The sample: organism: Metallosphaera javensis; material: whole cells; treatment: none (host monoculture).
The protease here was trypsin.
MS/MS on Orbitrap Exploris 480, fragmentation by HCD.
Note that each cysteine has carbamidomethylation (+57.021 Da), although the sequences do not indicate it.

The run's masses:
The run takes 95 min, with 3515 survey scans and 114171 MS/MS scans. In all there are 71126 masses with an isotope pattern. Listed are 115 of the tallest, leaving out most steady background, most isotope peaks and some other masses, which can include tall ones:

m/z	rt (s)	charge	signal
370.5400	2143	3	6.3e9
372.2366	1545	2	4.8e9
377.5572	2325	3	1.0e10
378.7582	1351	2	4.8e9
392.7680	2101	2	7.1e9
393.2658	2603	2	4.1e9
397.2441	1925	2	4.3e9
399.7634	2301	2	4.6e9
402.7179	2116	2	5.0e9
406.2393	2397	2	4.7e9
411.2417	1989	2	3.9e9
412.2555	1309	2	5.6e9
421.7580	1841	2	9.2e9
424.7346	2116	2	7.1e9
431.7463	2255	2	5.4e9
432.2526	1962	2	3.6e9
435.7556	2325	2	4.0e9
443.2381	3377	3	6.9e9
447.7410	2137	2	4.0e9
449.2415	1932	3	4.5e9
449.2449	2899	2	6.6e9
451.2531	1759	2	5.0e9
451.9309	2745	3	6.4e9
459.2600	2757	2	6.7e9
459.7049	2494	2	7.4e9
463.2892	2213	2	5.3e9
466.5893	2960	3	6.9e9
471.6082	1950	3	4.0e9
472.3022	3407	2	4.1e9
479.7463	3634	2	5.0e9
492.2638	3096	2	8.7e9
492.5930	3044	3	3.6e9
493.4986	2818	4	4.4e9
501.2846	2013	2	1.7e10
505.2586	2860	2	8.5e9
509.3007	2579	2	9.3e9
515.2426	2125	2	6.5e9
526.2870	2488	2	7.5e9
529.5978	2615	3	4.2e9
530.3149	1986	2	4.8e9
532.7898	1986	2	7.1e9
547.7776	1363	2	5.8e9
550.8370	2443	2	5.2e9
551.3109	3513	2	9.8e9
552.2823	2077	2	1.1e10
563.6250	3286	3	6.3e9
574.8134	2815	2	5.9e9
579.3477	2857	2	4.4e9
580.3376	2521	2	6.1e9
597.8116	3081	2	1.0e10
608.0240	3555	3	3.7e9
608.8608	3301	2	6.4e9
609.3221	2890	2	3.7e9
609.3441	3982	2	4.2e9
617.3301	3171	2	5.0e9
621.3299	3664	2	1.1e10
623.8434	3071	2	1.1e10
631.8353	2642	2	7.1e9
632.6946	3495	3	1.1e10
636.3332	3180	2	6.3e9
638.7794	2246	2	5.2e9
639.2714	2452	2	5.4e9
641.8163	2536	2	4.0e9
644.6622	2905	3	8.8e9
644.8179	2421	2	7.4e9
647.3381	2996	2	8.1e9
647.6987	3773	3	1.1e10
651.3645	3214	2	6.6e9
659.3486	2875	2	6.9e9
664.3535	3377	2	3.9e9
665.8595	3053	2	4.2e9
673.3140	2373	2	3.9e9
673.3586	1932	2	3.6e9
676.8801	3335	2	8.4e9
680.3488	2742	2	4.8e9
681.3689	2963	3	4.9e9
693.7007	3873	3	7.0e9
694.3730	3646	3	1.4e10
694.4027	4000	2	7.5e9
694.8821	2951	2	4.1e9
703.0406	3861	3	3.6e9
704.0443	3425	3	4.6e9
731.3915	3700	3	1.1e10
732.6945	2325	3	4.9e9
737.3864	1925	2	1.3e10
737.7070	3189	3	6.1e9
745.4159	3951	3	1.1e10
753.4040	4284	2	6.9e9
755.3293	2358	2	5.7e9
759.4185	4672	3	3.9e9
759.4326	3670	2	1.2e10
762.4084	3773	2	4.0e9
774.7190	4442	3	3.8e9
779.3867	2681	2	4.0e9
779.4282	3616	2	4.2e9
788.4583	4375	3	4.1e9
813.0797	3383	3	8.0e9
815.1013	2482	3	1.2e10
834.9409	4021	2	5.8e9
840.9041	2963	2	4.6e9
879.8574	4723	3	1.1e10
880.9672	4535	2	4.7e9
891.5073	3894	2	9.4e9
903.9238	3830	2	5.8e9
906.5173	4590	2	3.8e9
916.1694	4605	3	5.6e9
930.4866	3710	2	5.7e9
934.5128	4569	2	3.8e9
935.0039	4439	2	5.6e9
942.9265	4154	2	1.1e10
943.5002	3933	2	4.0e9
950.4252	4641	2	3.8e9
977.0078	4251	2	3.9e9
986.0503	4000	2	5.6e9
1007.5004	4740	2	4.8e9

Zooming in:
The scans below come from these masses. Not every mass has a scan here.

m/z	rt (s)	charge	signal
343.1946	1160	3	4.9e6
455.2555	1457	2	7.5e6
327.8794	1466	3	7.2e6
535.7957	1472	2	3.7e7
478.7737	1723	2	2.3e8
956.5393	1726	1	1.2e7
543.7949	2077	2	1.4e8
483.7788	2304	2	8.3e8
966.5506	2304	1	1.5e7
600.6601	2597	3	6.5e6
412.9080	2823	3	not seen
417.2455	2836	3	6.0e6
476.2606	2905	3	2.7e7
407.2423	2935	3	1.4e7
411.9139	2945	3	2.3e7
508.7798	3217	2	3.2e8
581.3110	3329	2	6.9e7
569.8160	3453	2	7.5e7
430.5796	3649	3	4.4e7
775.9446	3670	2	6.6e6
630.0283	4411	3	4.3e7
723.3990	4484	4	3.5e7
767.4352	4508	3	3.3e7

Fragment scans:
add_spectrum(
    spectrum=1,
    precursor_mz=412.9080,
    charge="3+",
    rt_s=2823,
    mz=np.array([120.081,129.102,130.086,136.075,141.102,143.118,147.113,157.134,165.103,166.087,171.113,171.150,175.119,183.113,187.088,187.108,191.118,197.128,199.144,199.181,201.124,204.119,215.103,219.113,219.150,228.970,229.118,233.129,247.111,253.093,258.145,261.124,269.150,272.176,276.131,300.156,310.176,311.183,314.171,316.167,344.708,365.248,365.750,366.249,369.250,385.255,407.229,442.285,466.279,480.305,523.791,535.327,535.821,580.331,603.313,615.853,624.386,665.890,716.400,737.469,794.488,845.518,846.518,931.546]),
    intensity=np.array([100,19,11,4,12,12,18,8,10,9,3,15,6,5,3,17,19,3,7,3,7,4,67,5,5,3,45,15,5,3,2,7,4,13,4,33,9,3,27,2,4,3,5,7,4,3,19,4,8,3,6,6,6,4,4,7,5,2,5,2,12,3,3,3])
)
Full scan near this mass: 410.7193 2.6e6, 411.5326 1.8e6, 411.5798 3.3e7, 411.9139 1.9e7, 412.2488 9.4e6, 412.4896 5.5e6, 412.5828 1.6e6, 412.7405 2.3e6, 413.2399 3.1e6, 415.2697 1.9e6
Annotated peaks: [(147.113, "y1 +K"), (310.176, "y2 +Y"), (407.229, "y3 +P"), (204.119, "y3++"), (247.111, "b2 +VM[+15.9949]"), (603.313, "b5 +IKD"), (716.400, "b6 +L"), (129.102, "y1-H2O"), (130.086, "y1-NH3"), (183.113, "b2-CH4SO"), (136.075, "imm Y")]
Suggested sequence: VM[+15.9949]IKDLLPYK selected as M+1
How sure: leaning, 80%
Close rivals: something else (doubtful, 20%)

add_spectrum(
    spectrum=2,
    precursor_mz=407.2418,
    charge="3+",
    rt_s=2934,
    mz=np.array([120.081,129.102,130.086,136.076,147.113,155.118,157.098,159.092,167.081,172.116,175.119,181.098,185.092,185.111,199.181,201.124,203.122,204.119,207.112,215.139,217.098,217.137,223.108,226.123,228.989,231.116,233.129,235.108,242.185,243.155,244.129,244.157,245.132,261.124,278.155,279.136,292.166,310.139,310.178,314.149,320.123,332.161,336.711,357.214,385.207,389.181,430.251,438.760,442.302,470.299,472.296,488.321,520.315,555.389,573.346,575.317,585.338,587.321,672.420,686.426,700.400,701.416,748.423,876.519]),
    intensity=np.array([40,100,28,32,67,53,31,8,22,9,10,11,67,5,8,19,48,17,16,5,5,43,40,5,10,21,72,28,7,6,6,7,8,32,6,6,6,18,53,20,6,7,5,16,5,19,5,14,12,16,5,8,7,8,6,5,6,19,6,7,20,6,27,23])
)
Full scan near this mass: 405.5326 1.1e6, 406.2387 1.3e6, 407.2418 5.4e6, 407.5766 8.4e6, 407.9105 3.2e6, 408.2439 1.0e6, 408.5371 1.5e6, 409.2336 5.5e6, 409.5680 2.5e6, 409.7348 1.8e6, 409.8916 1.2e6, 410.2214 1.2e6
Annotated peaks: [(147.113, "y1 +K"), (310.178, "y2 +Y"), (204.119, "y3++ +P"), (520.315, "y4 +L"), (748.423, "y6 +DL"), (876.519, "y7 +K"), (438.760, "y7++"), (231.116, "b2 +VM"), (472.296, "b4 +IK"), (587.321, "b5 +D"), (700.400, "b6 +L"), (129.102, "y1-H2O"), (130.086, "y1-NH3"), (292.166, "y2-H2O"), (430.251, "y7-NH3++"), (203.122, "a2"), (357.214, "internal IKD"), (470.299, "internal IKDL"), (136.076, "imm Y")]
Suggested sequence: VMIKDLLPYK
How sure: confident, 99%

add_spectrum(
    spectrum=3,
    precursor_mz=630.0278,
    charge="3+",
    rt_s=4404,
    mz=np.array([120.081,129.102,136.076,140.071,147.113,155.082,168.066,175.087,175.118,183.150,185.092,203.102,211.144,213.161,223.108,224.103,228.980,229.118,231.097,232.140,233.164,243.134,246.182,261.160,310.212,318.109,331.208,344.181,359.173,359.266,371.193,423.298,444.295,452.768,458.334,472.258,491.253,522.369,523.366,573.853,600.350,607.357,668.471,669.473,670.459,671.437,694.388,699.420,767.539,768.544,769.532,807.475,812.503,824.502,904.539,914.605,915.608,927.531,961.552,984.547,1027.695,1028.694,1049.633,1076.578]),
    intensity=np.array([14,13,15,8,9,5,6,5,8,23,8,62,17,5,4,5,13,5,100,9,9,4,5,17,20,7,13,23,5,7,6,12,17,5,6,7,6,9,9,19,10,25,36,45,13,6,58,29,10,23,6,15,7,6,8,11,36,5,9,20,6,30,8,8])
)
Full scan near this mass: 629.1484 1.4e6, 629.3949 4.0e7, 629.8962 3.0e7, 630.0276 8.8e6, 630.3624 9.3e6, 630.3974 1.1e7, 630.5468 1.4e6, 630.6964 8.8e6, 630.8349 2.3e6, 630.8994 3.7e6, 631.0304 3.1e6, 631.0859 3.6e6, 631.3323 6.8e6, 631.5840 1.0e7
Annotated peaks: [(175.118, "y1 +R"), (232.140, "y2 +G"), (331.208, "y3 +V"), (444.295, "y4 +L"), (607.357, "y5 +Y"), (694.388, "y6 +S"), (807.475, "y7 +L"), (904.539, "y8 +P"), (452.768, "y8++"), (961.552, "y9 +G"), (1076.578, "y10 +D"), (600.350, "b5"), (699.420, "b6 +V"), (812.503, "b7 +I"), (927.531, "b8 +D"), (984.547, "b9 +G"), (359.173, "internal PNF"), (472.258, "internal PNFL"), (120.081, "imm F"), (136.076, "imm Y")]
Suggested sequence: KPNFLVIDGPLSYLVGR
How sure: confident, 99%

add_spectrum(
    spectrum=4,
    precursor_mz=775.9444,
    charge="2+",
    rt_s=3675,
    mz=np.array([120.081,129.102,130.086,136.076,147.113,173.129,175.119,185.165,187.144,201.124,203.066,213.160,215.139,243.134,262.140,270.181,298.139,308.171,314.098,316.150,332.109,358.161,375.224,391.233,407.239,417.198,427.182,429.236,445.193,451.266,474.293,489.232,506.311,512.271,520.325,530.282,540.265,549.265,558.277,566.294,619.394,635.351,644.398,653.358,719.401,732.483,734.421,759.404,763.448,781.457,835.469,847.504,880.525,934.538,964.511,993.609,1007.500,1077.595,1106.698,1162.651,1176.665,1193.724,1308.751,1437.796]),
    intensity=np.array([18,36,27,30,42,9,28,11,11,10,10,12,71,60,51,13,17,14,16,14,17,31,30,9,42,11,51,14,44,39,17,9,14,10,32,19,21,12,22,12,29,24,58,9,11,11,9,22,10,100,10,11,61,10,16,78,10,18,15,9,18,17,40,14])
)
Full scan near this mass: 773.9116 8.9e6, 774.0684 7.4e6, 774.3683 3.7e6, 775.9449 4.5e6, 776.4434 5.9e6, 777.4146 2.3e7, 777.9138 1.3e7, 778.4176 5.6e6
Annotated peaks: [(147.113, "y1 +K"), (262.140, "y2 +D"), (375.224, "y3 +L"), (474.293, "y4 +V"), (644.398, "y6 +GL"), (781.457, "y7 +H"), (391.233, "y7++"), (880.525, "y8 +V"), (993.609, "y9 +L"), (1106.698, "y10 +I"), (1193.724, "y11 +S"), (1308.751, "y12 +D"), (1437.796, "y13 +E"), (719.401, "y13++"), (243.134, "b2 +IE"), (358.161, "b3 +D"), (445.193, "b4 +S"), (558.277, "b5 +I"), (964.511, "b9"), (1077.595, "b10 +L"), (1176.665, "b11 +V"), (129.102, "y1-H2O"), (130.086, "y1-NH3"), (763.448, "y7-H2O"), (427.182, "b4-H2O"), (540.265, "b5-H2O"), (215.139, "a2"), (417.198, "a4"), (530.282, "a5"), (173.129, "internal SI-CO"), (185.165, "internal LV-CO"), (201.124, "internal SI"), (203.066, "internal DS"), (213.160, "internal LV"), (270.181, "internal GLV"), (298.139, "internal DSI-H2O"), (308.171, "internal HGL"), (314.098, "internal EDS-H2O"), (316.150, "internal DSI"), (332.109, "internal EDS"), (407.239, "internal LVHG"), (429.236, "internal DSIL")]
Suggested sequence: IEDSILVHGLVLDK
How sure: confident, 99%

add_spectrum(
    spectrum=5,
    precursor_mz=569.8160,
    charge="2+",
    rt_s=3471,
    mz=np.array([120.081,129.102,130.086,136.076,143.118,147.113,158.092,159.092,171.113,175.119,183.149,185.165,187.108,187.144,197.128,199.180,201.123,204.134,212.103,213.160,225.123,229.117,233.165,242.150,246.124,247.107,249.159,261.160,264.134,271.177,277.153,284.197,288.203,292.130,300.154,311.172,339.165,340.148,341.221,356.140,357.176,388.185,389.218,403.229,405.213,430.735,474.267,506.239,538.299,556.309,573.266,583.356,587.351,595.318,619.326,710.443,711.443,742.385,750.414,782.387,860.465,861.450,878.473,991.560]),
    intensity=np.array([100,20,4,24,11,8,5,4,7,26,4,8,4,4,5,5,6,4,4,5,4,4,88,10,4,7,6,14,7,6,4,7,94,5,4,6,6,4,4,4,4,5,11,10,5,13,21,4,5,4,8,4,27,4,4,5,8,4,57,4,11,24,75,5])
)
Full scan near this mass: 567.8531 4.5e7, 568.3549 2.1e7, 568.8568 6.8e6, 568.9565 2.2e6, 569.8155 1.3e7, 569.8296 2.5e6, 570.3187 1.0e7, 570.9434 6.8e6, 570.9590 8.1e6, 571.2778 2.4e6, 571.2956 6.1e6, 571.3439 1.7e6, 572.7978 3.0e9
Annotated peaks: [(175.119, "y1 +R"), (288.203, "y2 +L"), (403.229, "y3 +D"), (474.267, "y4 +A"), (587.351, "y5 +L"), (750.414, "y6 +Y"), (878.473, "y7 +Q"), (991.560, "y8 +I"), (261.160, "b2 +FI"), (389.218, "b3 +Q"), (158.092, "y1-NH3"), (271.177, "y2-NH3"), (860.465, "y7-H2O"), (861.450, "y7-NH3"), (430.735, "y7-H2O++"), (233.165, "a2"), (201.123, "internal DL-CO"), (229.117, "internal DL"), (242.150, "internal IQ"), (249.159, "internal YL-CO"), (264.134, "internal QY-CO"), (277.153, "internal YL"), (292.130, "internal QY"), (300.154, "internal LAD"), (405.213, "internal IQY"), (120.081, "imm F"), (136.076, "imm Y")]
Suggested sequence: FIQYLADLR
How sure: confident, 99%

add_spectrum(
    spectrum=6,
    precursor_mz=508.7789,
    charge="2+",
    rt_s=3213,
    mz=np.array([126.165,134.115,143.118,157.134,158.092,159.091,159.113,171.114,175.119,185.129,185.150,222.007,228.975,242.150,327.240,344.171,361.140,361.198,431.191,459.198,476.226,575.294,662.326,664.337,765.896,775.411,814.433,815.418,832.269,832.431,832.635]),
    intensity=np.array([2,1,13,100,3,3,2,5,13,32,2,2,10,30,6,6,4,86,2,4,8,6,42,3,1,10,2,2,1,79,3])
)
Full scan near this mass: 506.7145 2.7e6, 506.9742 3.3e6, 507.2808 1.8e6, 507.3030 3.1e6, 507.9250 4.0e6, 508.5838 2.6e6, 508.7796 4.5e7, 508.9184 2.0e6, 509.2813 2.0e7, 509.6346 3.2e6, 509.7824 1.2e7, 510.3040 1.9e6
Annotated peaks: [(175.119, "y1 +R"), (361.198, "y2 +W"), (476.226, "y3 +D"), (575.294, "y4 +V"), (662.326, "y5 +S"), (775.411, "y6 +L"), (832.431, "y7 +G"), (185.129, "b2 +AL"), (242.150, "b3 +G"), (158.092, "y1-NH3"), (344.171, "y2-NH3"), (459.198, "y3-NH3"), (157.134, "a2"), (143.118, "internal LG-CO"), (171.114, "internal LG"), (159.091, "imm W")]
Suggested sequence: ALGLSVDWR
How sure: confident, 99%

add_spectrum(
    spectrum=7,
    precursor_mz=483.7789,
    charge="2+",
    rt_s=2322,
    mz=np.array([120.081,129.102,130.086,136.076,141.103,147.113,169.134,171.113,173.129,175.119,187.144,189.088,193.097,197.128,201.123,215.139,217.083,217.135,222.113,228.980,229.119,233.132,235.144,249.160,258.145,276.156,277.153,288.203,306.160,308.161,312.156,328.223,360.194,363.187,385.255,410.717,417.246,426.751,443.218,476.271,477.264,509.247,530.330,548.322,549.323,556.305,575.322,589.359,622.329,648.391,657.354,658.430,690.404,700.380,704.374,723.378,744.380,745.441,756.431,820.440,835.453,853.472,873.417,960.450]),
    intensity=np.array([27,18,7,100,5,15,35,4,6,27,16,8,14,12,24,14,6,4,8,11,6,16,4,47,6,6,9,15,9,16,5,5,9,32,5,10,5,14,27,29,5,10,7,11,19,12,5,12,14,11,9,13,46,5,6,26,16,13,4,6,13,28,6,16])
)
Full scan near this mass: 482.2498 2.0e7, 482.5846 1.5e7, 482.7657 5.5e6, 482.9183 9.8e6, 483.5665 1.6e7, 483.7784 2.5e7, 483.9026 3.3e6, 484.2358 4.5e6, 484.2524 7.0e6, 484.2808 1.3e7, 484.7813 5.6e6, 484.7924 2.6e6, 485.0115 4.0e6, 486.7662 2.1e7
Annotated peaks: [(147.113, "y1 +K"), (276.156, "y2 +E"), (363.187, "y3 +S"), (476.271, "y4 +L"), (589.359, "y5 +I"), (690.404, "y6 +T"), (853.472, "y7 +Y"), (277.153, "b2 +IY"), (820.440, "b7"), (129.102, "y1-H2O"), (130.086, "y1-NH3"), (258.145, "y2-H2O"), (835.453, "y7-H2O"), (360.194, "b3-H2O"), (249.160, "a2"), (328.223, "internal TIL"), (136.076, "imm Y")]
Suggested sequence: IYTILSEK
How sure: confident, 99%
Looks chimeric with: M[+15.9949]LDLSESTIHMR, 3+, precursor 483.57. Ions: y1 175.119, y2 306.160, y3 443.218, y4 556.305, y5 657.354, y6 744.380, y8 960.450

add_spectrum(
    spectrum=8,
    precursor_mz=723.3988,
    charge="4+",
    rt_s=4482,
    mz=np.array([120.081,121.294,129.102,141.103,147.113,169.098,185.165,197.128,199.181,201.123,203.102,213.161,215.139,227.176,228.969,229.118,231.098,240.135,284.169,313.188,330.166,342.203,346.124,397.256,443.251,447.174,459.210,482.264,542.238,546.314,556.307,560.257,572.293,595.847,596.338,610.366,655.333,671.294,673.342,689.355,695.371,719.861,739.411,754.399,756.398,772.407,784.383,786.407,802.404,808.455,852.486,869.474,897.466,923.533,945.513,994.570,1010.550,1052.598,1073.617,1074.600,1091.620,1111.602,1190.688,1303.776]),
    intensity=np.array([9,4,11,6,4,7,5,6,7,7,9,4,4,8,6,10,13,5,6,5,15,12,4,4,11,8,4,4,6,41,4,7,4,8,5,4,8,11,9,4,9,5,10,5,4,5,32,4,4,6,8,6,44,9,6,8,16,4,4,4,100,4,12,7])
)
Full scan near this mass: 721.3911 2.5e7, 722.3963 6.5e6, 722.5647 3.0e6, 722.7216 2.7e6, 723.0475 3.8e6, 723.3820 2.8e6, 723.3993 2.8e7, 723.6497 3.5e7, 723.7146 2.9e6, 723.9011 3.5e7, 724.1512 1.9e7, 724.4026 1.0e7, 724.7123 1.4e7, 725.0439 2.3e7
Annotated peaks: [(147.113, "y1 +K"), (284.169, "y2 +H"), (397.256, "y3 +I"), (610.366, "y5 +NV"), (739.411, "y6 +E"), (852.486, "y7 +L"), (923.533, "y8 +A"), (994.570, "y9 +A"), (1091.620, "y10 +P"), (546.314, "y10++"), (1190.688, "y11 +V"), (595.847, "y11++"), (1303.776, "y12 +L"), (129.102, "y1-H2O"), (1073.617, "y10-H2O"), (1074.600, "y10-NH3"), (808.455, "y15-NH3++"), (671.294, "b6-NH3"), (1010.550, "b9-NH3"), (141.103, "internal PA-CO"), (169.098, "internal PA"), (185.165, "internal LV-CO"), (197.128, "internal VP"), (199.181, "internal LL-CO"), (201.123, "internal VT"), (203.102, "internal TE-CO"), (213.161, "internal LV"), (215.139, "internal IT"), (227.176, "internal LL"), (229.118, "internal DI"), (231.098, "internal TE"), (240.135, "internal PAA"), (330.166, "internal TDI"), (342.203, "internal DIL"), (346.124, "internal ETD"), (443.251, "internal TDIL"), (447.174, "internal TETD"), (459.210, "internal ETDI"), (482.264, "internal PAALE")]
Suggested sequence: KVTN[+0.9840]DELLITETDILVPAALENVIHK selected as M+1
How sure: fairly confident, 90%

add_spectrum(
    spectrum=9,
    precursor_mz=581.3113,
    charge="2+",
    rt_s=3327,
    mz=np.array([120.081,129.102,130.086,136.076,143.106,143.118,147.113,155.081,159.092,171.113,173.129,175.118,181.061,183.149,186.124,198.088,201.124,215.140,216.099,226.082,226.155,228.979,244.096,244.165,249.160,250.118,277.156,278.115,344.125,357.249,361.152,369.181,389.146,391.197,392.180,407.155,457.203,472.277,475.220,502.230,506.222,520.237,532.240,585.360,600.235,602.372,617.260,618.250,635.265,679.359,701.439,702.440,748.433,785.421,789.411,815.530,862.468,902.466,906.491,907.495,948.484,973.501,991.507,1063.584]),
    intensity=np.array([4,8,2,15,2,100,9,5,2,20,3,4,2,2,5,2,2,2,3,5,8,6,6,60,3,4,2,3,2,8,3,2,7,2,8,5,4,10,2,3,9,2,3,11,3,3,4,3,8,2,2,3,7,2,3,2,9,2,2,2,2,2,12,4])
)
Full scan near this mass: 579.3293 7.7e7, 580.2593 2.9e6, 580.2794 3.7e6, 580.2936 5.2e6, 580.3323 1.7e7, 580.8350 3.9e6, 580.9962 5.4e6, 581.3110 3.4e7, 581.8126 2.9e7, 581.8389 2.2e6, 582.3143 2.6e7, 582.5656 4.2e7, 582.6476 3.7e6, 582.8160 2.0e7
Annotated peaks: [(147.113, "y1 +K"), (244.165, "y2 +P"), (357.249, "y3 +I"), (472.277, "y4 +D"), (585.360, "y5 +L"), (862.468, "y7 +NY"), (991.507, "y8 +E"), (171.113, "b2 +GI"), (129.102, "y1-H2O"), (130.086, "y1-NH3"), (226.155, "y2-H2O"), (973.501, "y8-H2O"), (143.118, "a2"), (249.160, "internal YL-CO"), (250.118, "internal NY-CO"), (277.156, "internal YL"), (278.115, "internal NY"), (389.146, "internal ENY-H2O"), (391.197, "internal NYL"), (392.180, "internal YLD"), (407.155, "internal ENY"), (506.222, "internal NYLD"), (520.237, "internal IENY"), (136.076, "imm Y")]
Suggested sequence: GIENYLDIPK
How sure: confident, 99%

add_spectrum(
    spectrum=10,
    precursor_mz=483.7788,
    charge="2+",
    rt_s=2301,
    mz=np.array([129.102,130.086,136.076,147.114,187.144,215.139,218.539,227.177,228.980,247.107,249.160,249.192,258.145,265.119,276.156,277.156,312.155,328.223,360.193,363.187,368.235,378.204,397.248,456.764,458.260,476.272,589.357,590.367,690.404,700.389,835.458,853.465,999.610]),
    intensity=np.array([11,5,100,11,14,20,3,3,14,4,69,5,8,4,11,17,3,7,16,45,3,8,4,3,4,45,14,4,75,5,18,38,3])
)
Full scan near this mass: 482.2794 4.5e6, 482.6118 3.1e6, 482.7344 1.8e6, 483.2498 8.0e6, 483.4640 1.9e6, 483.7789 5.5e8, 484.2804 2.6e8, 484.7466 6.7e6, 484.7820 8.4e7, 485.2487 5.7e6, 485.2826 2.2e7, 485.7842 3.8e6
The same precursor as scan 7 and at about the same time. The peaks in common include scan 7's b2, y1, y2, y3, y4, y5, y6 and y7.
Annotated peaks: [(147.114, "y1 +K"), (276.156, "y2 +E"), (363.187, "y3 +S"), (476.272, "y4 +L"), (589.357, "y5 +I"), (690.404, "y6 +T"), (853.465, "y7 +Y"), (277.156, "b2 +IY"), (378.204, "b3 +T"), (129.102, "y1-H2O"), (130.086, "y1-NH3"), (258.145, "y2-H2O"), (458.260, "y4-H2O"), (835.458, "y7-H2O"), (360.193, "b3-H2O"), (249.160, "a2"), (187.144, "internal TI-CO"), (215.139, "internal TI"), (227.177, "internal IL"), (247.107, "internal YT-H2O"), (265.119, "internal YT"), (328.223, "internal TIL"), (136.076, "imm Y")]
Suggested sequence: IYTILSEK
How sure: confident, 99%

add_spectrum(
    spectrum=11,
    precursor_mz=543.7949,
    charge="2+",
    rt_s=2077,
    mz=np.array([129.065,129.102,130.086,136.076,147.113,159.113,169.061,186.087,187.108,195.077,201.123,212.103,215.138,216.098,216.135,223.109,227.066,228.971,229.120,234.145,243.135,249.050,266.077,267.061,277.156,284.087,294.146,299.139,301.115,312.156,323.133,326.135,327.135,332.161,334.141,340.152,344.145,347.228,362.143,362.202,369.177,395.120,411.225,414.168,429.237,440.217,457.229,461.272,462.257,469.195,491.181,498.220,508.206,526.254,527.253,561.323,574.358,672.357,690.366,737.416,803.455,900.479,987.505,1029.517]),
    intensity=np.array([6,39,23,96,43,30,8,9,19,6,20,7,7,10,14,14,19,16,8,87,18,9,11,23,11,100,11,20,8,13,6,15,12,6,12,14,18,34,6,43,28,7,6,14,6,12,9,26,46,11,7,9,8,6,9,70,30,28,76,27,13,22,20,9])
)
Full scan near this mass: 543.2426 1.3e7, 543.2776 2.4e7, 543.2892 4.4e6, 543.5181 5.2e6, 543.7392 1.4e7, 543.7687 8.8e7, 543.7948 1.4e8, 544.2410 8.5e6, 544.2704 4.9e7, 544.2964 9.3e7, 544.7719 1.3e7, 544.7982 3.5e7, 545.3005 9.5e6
Annotated peaks: none made
Suggested sequence: unknown

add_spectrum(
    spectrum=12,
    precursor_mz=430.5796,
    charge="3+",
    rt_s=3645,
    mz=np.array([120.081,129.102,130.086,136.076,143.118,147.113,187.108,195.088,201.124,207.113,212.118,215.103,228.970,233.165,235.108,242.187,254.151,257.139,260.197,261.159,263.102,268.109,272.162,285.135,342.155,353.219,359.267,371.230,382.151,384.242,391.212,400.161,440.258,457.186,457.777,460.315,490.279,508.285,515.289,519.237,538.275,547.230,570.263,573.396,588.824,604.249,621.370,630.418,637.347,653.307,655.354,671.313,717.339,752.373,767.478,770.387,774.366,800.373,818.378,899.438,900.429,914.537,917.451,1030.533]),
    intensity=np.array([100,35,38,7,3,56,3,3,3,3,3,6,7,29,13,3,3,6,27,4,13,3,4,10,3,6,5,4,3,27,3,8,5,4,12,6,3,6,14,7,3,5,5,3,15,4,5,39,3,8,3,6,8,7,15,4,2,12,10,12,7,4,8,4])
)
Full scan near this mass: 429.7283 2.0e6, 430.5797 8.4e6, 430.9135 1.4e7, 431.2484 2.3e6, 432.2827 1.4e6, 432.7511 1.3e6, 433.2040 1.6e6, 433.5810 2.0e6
Annotated peaks: [(147.113, "y1 +K"), (260.197, "y2 +L"), (359.267, "y3 +V"), (460.315, "y4 +T"), (573.396, "y5 +L"), (630.418, "y6 +G"), (767.478, "y7 +H"), (384.242, "y7++"), (914.537, "y8 +F"), (457.777, "y8++"), (515.289, "y9++ +D"), (588.824, "y10++ +F"), (261.159, "b2 +LF"), (717.339, "b6"), (1030.533, "b9 +LTV"), (129.102, "y1-H2O"), (130.086, "y1-NH3"), (242.187, "y2-H2O"), (233.165, "a2"), (195.088, "internal HG"), (201.124, "internal TV"), (235.108, "internal FD-CO"), (254.151, "internal GLT-H2O"), (257.139, "internal FH-CO"), (263.102, "internal FD"), (272.162, "internal GLT"), (285.135, "internal FH"), (342.155, "internal FHG"), (371.230, "internal GLTV"), (400.161, "internal DFH"), (457.186, "internal DFHG"), (547.230, "internal FDFH"), (120.081, "imm F")]
Suggested sequence: LFDFHGLTVLK
How sure: confident, 99%

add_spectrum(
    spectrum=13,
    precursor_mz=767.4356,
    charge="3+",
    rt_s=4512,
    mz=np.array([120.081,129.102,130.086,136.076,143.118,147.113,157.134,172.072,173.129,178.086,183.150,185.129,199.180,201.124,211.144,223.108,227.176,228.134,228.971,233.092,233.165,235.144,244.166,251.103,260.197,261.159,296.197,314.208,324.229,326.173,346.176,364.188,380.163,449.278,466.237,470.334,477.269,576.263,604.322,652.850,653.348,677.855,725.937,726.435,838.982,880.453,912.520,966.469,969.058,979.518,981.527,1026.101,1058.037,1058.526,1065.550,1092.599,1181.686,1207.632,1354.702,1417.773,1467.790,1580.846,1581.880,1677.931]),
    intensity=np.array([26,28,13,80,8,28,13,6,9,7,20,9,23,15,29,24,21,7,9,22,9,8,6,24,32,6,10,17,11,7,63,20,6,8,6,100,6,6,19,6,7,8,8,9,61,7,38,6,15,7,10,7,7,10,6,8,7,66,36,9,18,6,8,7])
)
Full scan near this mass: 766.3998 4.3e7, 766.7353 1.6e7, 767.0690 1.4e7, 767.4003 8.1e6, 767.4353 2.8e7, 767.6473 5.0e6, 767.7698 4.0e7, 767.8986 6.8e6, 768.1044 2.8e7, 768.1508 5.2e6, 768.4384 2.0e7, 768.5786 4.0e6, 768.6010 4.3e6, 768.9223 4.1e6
Annotated peaks: [(147.113, "y1 +K"), (260.197, "y2 +I"), (470.334, "y4 +PL"), (1181.686, "y11"), (725.937, "y13++ +LR"), (838.982, "y15++ +PE"), (912.520, "y16++ +F"), (969.058, "y17++ +L"), (251.103, "b2 +YS"), (364.188, "b3 +L"), (477.269, "b4 +L"), (129.102, "y1-H2O"), (130.086, "y1-NH3"), (233.092, "b2-H2O"), (346.176, "b3-H2O"), (223.108, "a2"), (449.278, "a4"), (173.129, "internal SL-CO"), (183.150, "internal PL-CO"), (199.180, "internal LL-CO"), (201.124, "internal SL"), (211.144, "internal PL"), (227.176, "internal LL"), (233.165, "internal LF-CO"), (261.159, "internal LF"), (296.197, "internal SLL-H2O"), (314.208, "internal SLL"), (324.229, "internal PLI"), (326.173, "internal LDP"), (120.081, "imm F"), (136.076, "imm Y"), (726.435, "y13++ iso1")]
Suggested sequence: YSLLFPELRPASEVLDPLIK
How sure: fairly confident, 90%

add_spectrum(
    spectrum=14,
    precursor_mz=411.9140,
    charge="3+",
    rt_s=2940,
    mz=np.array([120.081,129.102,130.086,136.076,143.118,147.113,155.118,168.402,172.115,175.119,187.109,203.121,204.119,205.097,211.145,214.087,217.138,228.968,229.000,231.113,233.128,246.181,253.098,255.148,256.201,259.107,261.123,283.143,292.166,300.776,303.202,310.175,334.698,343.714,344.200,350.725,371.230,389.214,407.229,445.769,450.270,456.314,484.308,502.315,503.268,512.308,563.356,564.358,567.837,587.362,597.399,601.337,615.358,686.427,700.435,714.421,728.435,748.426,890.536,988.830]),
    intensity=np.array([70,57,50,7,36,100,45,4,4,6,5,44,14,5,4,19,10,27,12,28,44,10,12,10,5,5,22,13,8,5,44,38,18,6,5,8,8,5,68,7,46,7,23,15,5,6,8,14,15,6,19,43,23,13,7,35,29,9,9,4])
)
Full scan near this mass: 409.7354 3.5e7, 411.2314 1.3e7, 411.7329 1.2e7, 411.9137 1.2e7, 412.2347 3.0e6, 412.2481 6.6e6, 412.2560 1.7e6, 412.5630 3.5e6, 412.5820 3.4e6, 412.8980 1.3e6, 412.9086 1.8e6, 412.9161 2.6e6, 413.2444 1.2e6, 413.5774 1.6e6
Compared with scan 2, the neutral mass is about 14.02 Da heavier. Shared peaks include that scan's b2, y1, y2, y3++ and y6. Moved by the same mass, divided by the ion's charge: scan 2's b5 to 601.337, b6 to 714.421, y7 to 890.536, y7++ to 445.769.
Annotated peaks: [(147.113, "y1 +K"), (310.175, "y2 +Y"), (407.229, "y3 +P"), (204.119, "y3++"), (748.426, "y6 +DLL"), (890.536, "y7 +K[+14.0157]"), (445.769, "y7++"), (502.315, "y8++ +I"), (567.837, "y9++ +M"), (231.113, "b2 +VM"), (344.200, "b3 +I"), (601.337, "b5 +K[+14.0157]D"), (714.421, "b6 +L"), (129.102, "y1-H2O"), (130.086, "y1-NH3"), (292.166, "b5-H2O++"), (203.121, "a2"), (686.427, "a6"), (211.145, "internal LP"), (233.128, "internal PY-CO"), (256.201, "internal IK[+14.0157]"), (261.123, "internal PY"), (371.230, "internal IK[+14.0157]D"), (136.076, "imm Y")]
Suggested sequence: VMIK[+14.0157]DLLPYK
How sure: fairly confident, 85%
Close rivals: something else (doubtful, 15%)

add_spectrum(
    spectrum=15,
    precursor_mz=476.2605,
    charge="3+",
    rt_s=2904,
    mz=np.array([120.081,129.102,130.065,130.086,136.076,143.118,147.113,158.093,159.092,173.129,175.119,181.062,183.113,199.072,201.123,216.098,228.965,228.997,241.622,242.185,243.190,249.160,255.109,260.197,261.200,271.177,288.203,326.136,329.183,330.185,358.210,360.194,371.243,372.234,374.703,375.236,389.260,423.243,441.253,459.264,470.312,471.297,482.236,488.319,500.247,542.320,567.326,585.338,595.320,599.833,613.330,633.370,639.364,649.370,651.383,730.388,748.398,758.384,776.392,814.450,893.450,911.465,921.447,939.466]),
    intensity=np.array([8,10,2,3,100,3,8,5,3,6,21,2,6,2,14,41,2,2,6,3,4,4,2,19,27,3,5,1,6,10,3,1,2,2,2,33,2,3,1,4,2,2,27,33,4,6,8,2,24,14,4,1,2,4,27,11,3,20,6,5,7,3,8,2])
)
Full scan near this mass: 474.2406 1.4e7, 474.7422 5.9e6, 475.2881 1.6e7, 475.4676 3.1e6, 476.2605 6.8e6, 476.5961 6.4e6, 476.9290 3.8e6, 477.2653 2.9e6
Annotated peaks: [(175.119, "y1 +R"), (288.203, "y2 +L"), (375.236, "y3 +S"), (488.319, "y4 +L"), (651.383, "y5 +Y"), (814.450, "y6 +Y"), (542.320, "y8++ +RL"), (599.833, "y9++ +D"), (649.370, "y10++ +V"), (500.247, "b4"), (613.330, "b5 +L"), (776.392, "b6 +Y"), (939.466, "b7 +Y"), (158.093, "y1-NH3"), (271.177, "y2-NH3"), (358.210, "y3-NH3"), (470.312, "y4-H2O"), (471.297, "y4-NH3"), (633.370, "y5-H2O"), (326.136, "b3-H2O"), (482.236, "b4-H2O"), (241.622, "b4-H2O++"), (595.320, "b5-H2O"), (758.384, "b6-H2O"), (921.447, "b7-H2O"), (201.123, "a2"), (585.338, "a5"), (748.398, "a6"), (911.465, "a7"), (136.076, "imm Y")]
Suggested sequence: EVDRLYYLSLR
How sure: confident, 99%

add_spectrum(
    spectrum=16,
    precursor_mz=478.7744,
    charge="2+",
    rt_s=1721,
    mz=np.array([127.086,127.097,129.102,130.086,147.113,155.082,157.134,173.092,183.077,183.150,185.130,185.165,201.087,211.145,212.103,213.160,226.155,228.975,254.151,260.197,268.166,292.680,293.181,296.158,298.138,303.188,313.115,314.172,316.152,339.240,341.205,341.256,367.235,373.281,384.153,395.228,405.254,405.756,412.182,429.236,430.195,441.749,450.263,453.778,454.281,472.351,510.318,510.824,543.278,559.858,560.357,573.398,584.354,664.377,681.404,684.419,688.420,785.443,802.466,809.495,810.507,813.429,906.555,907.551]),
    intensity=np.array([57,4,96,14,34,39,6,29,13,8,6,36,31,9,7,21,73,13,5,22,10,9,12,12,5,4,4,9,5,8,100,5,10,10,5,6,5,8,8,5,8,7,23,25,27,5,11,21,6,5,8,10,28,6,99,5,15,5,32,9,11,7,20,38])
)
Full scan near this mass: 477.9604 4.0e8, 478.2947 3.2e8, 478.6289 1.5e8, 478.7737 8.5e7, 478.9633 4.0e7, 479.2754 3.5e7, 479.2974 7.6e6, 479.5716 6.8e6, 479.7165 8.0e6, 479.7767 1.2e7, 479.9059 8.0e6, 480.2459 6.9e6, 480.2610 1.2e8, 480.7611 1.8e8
Annotated peaks: [(147.113, "y1 +K"), (260.197, "y2 +I"), (373.281, "y3 +I"), (472.351, "y4 +V"), (573.398, "y5 +T"), (688.420, "y6 +D"), (802.466, "y7 +N"), (450.263, "y8++ +P"), (155.082, "b2 +GP"), (384.153, "b4 +ND"), (129.102, "y1-H2O"), (130.086, "y1-NH3"), (785.443, "y7-NH3"), (441.749, "y8-NH3++"), (127.086, "a2"), (298.138, "internal DTV-H2O"), (316.152, "internal DTV"), (429.236, "internal DTVI"), (430.195, "internal NDTV")]
Suggested sequence: GPNDTVIIK
How sure: confident, 99%
Looks chimeric with: EAIVLPKPPSKPR, 3+, precursor 477.96. Ions: b2 201.087, b3 314.172, y5 584.354, y6 681.404, y7 809.495, y8 906.555

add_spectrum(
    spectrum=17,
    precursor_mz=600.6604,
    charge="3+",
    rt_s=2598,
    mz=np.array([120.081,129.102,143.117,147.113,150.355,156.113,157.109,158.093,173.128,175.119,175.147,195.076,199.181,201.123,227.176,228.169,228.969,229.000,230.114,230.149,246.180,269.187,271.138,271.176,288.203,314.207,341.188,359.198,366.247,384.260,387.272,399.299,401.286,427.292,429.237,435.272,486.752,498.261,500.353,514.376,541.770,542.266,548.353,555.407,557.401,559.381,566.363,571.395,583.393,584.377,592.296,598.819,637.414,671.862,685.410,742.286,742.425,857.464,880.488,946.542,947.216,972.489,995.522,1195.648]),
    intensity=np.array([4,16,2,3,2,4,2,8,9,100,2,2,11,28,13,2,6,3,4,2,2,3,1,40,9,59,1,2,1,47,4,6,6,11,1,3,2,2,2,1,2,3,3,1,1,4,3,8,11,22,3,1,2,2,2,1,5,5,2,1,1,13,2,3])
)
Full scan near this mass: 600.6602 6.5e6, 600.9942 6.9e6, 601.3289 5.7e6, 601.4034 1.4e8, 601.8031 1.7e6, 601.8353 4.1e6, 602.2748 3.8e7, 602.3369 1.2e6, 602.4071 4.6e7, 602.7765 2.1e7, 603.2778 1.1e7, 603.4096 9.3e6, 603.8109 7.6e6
Annotated peaks: [(175.119, "y1 +R"), (288.203, "y2 +L"), (401.286, "y3 +L"), (500.353, "y4 +V"), (637.414, "y5 +H"), (880.488, "y7 +NE"), (995.522, "y8 +D"), (498.261, "y8++"), (1195.648, "y10 +SL"), (671.862, "y11++ +F"), (230.149, "b2 +TK"), (359.198, "b3 +E"), (157.109, "y1-H2O"), (158.093, "y1-NH3"), (271.176, "y2-NH3"), (384.260, "y3-NH3"), (341.188, "b3-H2O"), (173.128, "internal SL-CO"), (199.181, "internal LL-CO"), (201.123, "internal SL"), (227.176, "internal LL"), (120.081, "imm F")]
Suggested sequence: TKEVFSLDNEHVLLR
How sure: confident, 99%

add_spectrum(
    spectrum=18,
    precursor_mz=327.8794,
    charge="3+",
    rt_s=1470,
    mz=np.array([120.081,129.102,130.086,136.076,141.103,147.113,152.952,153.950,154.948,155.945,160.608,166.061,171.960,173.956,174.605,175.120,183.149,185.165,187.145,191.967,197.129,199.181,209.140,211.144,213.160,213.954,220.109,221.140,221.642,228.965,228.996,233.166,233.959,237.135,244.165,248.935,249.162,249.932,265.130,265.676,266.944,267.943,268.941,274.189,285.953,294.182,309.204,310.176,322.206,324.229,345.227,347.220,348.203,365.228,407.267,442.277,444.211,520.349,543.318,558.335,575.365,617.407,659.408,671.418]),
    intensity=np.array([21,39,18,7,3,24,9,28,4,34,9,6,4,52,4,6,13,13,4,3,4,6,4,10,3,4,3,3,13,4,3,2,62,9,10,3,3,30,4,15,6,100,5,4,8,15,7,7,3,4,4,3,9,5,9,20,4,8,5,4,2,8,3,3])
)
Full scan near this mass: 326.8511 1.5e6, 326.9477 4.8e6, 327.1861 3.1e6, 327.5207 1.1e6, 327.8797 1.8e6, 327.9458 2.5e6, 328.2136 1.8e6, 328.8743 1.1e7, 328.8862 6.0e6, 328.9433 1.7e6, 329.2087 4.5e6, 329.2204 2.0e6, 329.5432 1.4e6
Annotated peaks: [(147.113, "y1 +K"), (294.182, "y2 +F"), (407.267, "y3 +L"), (520.349, "y4 +L"), (617.407, "y5 +P"), (309.204, "y5++"), (365.228, "b3 +KVH"), (575.365, "b5 +PL"), (129.102, "y1-H2O"), (130.086, "y1-NH3"), (211.144, "b2-NH3"), (347.220, "b3-H2O"), (348.203, "b3-NH3"), (174.605, "b3-NH3++"), (558.335, "b5-NH3"), (671.418, "b6-NH3"), (322.206, "prec-NH3+++"), (324.229, "internal PLL"), (120.081, "imm F")]
Suggested sequence: KVHPLLFK
How sure: confident, 99%

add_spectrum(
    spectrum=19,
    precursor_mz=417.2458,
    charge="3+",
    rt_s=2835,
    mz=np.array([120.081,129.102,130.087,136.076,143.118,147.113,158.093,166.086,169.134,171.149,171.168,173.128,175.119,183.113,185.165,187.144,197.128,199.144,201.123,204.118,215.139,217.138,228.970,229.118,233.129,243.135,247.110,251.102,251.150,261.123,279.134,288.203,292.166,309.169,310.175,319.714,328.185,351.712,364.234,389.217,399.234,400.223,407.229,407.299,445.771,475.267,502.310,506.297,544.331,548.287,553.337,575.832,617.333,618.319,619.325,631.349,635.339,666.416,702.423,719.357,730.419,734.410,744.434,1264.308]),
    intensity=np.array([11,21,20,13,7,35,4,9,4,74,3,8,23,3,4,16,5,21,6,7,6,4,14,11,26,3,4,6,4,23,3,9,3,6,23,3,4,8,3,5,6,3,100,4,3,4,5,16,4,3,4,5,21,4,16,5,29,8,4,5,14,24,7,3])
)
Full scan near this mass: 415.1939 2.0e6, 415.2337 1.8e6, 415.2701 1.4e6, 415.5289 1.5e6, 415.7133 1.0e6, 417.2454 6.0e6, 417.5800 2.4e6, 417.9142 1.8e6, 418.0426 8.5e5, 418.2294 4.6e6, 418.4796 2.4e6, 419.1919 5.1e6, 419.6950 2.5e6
Compared with scan 14, the neutral mass is about 16.00 Da heavier. The peaks in common include that scan's y1, y2, y3, y3++, y7++ and y8++. Moved by the same mass, divided by the ion's charge: scan 14's b2 to 247.110, b5 to 617.333, b6 to 730.419, y9++ to 575.832.
Annotated peaks: [(147.113, "y1 +K"), (310.175, "y2 +Y"), (407.229, "y3 +P"), (204.118, "y3++"), (445.771, "y7++"), (502.310, "y8++ +I"), (575.832, "y9++ +M[+15.9949]"), (247.110, "b2 +VM[+15.9949]"), (617.333, "b5 +IKD[+14.0157]"), (309.169, "b5++"), (730.419, "b6 +L"), (129.102, "y1-H2O"), (130.087, "y1-NH3"), (292.166, "y2-H2O"), (389.217, "y3-H2O"), (744.434, "y6-H2O"), (183.113, "b2-CH4SO"), (553.337, "b5-CH4SO"), (666.416, "b6-CH4SO"), (702.423, "a6"), (136.076, "imm Y")]
Suggested sequence: VM[+15.9949]IKD[+14.0157]LLPYK
How sure: leaning, 80%
Close rivals: VM[+15.9949]IK[+14.0157]DLLPYK (doubtful, 5%)

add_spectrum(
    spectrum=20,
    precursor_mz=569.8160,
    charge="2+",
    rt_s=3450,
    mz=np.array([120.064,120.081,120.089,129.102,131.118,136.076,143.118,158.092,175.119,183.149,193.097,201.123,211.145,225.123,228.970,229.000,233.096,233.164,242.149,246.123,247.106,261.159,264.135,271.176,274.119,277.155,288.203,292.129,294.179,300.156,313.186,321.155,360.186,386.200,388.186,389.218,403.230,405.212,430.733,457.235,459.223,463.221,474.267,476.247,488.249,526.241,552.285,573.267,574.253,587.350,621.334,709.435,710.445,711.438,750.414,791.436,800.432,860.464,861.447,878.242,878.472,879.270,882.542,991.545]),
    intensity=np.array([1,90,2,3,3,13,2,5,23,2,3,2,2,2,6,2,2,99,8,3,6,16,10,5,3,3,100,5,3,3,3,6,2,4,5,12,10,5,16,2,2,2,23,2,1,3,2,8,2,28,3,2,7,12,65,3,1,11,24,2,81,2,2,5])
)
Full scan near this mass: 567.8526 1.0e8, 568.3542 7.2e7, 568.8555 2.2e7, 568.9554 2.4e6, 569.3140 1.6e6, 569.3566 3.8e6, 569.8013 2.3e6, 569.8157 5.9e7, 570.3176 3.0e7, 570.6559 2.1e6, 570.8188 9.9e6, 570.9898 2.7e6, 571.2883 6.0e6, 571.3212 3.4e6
Same precursor as scan 5 and at about the same time. The peaks in common include that scan's b3, y1, y2, y3, y4, y5, y6 and y7.
Annotated peaks: [(175.119, "y1 +R"), (288.203, "y2 +L"), (403.230, "y3 +D"), (474.267, "y4 +A"), (587.350, "y5 +L"), (294.179, "y5++"), (750.414, "y6 +Y"), (878.472, "y7 +Q"), (261.159, "b2 +FI"), (389.218, "b3 +Q"), (552.285, "b4 +Y"), (158.092, "y1-NH3"), (271.176, "y2-NH3"), (386.200, "y3-NH3"), (457.235, "y4-NH3"), (860.464, "y7-H2O"), (861.447, "y7-NH3"), (430.733, "y7-H2O++"), (233.164, "a2"), (242.149, "internal IQ"), (264.135, "internal QY-CO"), (277.155, "internal YL"), (292.129, "internal QY"), (300.156, "internal LAD"), (405.212, "internal IQY"), (463.221, "internal YLAD"), (476.247, "internal QYLA"), (120.081, "imm F"), (136.076, "imm Y")]
Suggested sequence: FIQYLADLR
How sure: confident, 99%

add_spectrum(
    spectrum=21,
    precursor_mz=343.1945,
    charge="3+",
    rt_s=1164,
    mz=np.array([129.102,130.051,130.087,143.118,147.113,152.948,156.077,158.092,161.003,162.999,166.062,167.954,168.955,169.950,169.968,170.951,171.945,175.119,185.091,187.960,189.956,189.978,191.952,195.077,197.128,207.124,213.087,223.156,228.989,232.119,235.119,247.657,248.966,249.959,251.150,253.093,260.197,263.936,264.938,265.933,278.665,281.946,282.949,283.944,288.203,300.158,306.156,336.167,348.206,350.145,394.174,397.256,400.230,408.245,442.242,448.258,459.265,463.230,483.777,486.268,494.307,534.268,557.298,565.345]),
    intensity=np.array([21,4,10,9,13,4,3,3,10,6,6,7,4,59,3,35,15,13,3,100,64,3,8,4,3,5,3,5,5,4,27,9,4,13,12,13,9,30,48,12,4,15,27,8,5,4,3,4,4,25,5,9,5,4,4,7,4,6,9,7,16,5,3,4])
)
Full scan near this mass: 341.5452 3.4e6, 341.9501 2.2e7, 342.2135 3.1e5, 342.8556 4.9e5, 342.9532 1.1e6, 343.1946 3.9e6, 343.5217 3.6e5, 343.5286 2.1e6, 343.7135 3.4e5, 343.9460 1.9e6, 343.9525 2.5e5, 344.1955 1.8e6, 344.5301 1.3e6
Annotated peaks: [(147.113, "y1 +K"), (260.197, "y2 +L"), (397.256, "y3 +H"), (494.307, "y4 +P"), (247.657, "y4++"), (565.345, "y5 +A"), (408.245, "y7++ +HL"), (213.087, "b2 +PD"), (350.145, "b3 +H"), (463.230, "b4 +L"), (232.119, "b4++"), (534.268, "b5 +A"), (129.102, "y1-H2O"), (130.087, "y1-NH3"), (195.077, "b2-H2O"), (185.091, "a2")]
Suggested sequence: PDHLAPHLK
How sure: confident, 99%

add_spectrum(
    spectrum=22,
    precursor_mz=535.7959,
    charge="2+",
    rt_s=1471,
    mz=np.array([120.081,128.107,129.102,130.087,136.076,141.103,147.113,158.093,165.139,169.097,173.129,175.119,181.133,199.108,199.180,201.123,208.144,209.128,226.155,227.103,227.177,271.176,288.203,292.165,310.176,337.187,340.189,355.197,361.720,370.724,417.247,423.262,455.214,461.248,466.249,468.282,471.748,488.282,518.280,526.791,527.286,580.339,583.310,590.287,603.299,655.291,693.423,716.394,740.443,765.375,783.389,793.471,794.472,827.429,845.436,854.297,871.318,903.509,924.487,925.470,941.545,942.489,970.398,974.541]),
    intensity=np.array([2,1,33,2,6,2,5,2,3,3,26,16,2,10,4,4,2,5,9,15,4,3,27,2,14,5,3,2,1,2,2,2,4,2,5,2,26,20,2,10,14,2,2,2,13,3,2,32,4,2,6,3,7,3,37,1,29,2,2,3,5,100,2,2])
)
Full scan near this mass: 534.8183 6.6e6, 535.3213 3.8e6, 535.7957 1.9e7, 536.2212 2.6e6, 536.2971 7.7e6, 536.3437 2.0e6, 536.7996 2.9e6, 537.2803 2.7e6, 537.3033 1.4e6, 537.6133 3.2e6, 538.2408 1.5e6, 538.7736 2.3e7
Annotated peaks: [(175.119, "y1 +R"), (288.203, "y2 +I"), (417.247, "y3 +E"), (488.282, "y4 +A"), (716.394, "y6 +LD"), (845.436, "y7 +E"), (942.489, "y8 +P"), (471.748, "y8++"), (226.155, "b2 +KP"), (355.197, "b3 +E"), (468.282, "b4 +L"), (583.310, "b5 +D"), (783.389, "b7 +AE"), (158.093, "y1-NH3"), (271.176, "y2-NH3"), (827.429, "y7-H2O"), (924.487, "y8-H2O"), (925.470, "y8-NH3"), (208.144, "b2-H2O"), (209.128, "b2-NH3"), (337.187, "b3-H2O"), (765.375, "b7-H2O"), (526.791, "prec-H2O++"), (527.286, "prec-NH3++"), (199.108, "internal PE-CO"), (227.103, "internal PE"), (340.189, "internal PEL"), (455.214, "internal PELD"), (655.291, "internal PELDAE")]
Suggested sequence: KPELDAEIR
How sure: confident, 99%

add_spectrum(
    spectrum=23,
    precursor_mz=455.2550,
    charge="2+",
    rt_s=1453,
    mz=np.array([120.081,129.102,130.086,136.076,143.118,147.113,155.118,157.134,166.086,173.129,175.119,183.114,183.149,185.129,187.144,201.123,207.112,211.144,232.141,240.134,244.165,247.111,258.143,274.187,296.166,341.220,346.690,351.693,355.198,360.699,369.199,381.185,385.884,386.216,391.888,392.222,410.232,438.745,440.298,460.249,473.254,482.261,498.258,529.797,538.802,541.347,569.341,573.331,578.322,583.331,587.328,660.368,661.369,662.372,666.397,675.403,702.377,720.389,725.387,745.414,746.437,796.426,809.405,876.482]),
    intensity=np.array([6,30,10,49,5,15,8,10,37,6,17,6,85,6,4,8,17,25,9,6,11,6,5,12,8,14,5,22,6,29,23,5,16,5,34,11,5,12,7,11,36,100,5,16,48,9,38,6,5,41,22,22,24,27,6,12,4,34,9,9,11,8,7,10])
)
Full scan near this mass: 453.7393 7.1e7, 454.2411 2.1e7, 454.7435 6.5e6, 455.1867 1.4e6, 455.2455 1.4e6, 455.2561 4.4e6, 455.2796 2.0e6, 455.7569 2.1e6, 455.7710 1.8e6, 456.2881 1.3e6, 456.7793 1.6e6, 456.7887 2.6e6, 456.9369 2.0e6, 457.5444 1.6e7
Annotated peaks: [(147.113, "y1 +K"), (498.258, "y4 +YTS"), (725.387, "y6 +VQ"), (796.426, "y7 +A"), (185.129, "b2 +LA"), (129.102, "y1-H2O"), (130.086, "y1-NH3"), (157.134, "a2"), (136.076, "imm Y")]
Suggested sequence: LAVQYTSK
How sure: fairly confident, 90%
Looks chimeric with: RLGIEPPK, 2+, precursor 455.28. Ions: y2 244.165, y3 341.220, b4 440.298, b5 569.341, b6 666.397

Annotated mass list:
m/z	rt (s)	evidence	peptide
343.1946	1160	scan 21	PDHLAPHLK
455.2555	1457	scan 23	LAVQYTSK
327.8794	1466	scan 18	KVHPLLFK
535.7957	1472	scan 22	KPELDAEIR
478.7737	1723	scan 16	GPNDTVIIK
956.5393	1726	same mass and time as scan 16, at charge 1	GPNDTVIIK
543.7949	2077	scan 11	no label
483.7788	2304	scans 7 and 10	IYTILSEK
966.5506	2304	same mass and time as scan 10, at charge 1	IYTILSEK
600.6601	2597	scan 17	TKEVFSLDNEHVLLR
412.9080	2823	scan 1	VM[+15.9949]IKDLLPYK selected as M+1 (uncertain)
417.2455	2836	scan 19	VM[+15.9949]IKD[+14.0157]LLPYK (site uncertain)
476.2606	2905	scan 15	EVDRLYYLSLR
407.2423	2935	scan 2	VMIKDLLPYK
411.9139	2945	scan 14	VMIK[+14.0157]DLLPYK
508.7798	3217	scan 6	ALGLSVDWR
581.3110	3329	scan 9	GIENYLDIPK
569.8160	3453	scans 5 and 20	FIQYLADLR
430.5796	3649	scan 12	LFDFHGLTVLK
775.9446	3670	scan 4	IEDSILVHGLVLDK
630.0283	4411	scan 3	KPNFLVIDGPLSYLVGR
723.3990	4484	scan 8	KVTN[+0.9840]DELLITETDILVPAALENVIHK selected as M+1
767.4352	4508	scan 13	YSLLFPELRPASEVLDPLIK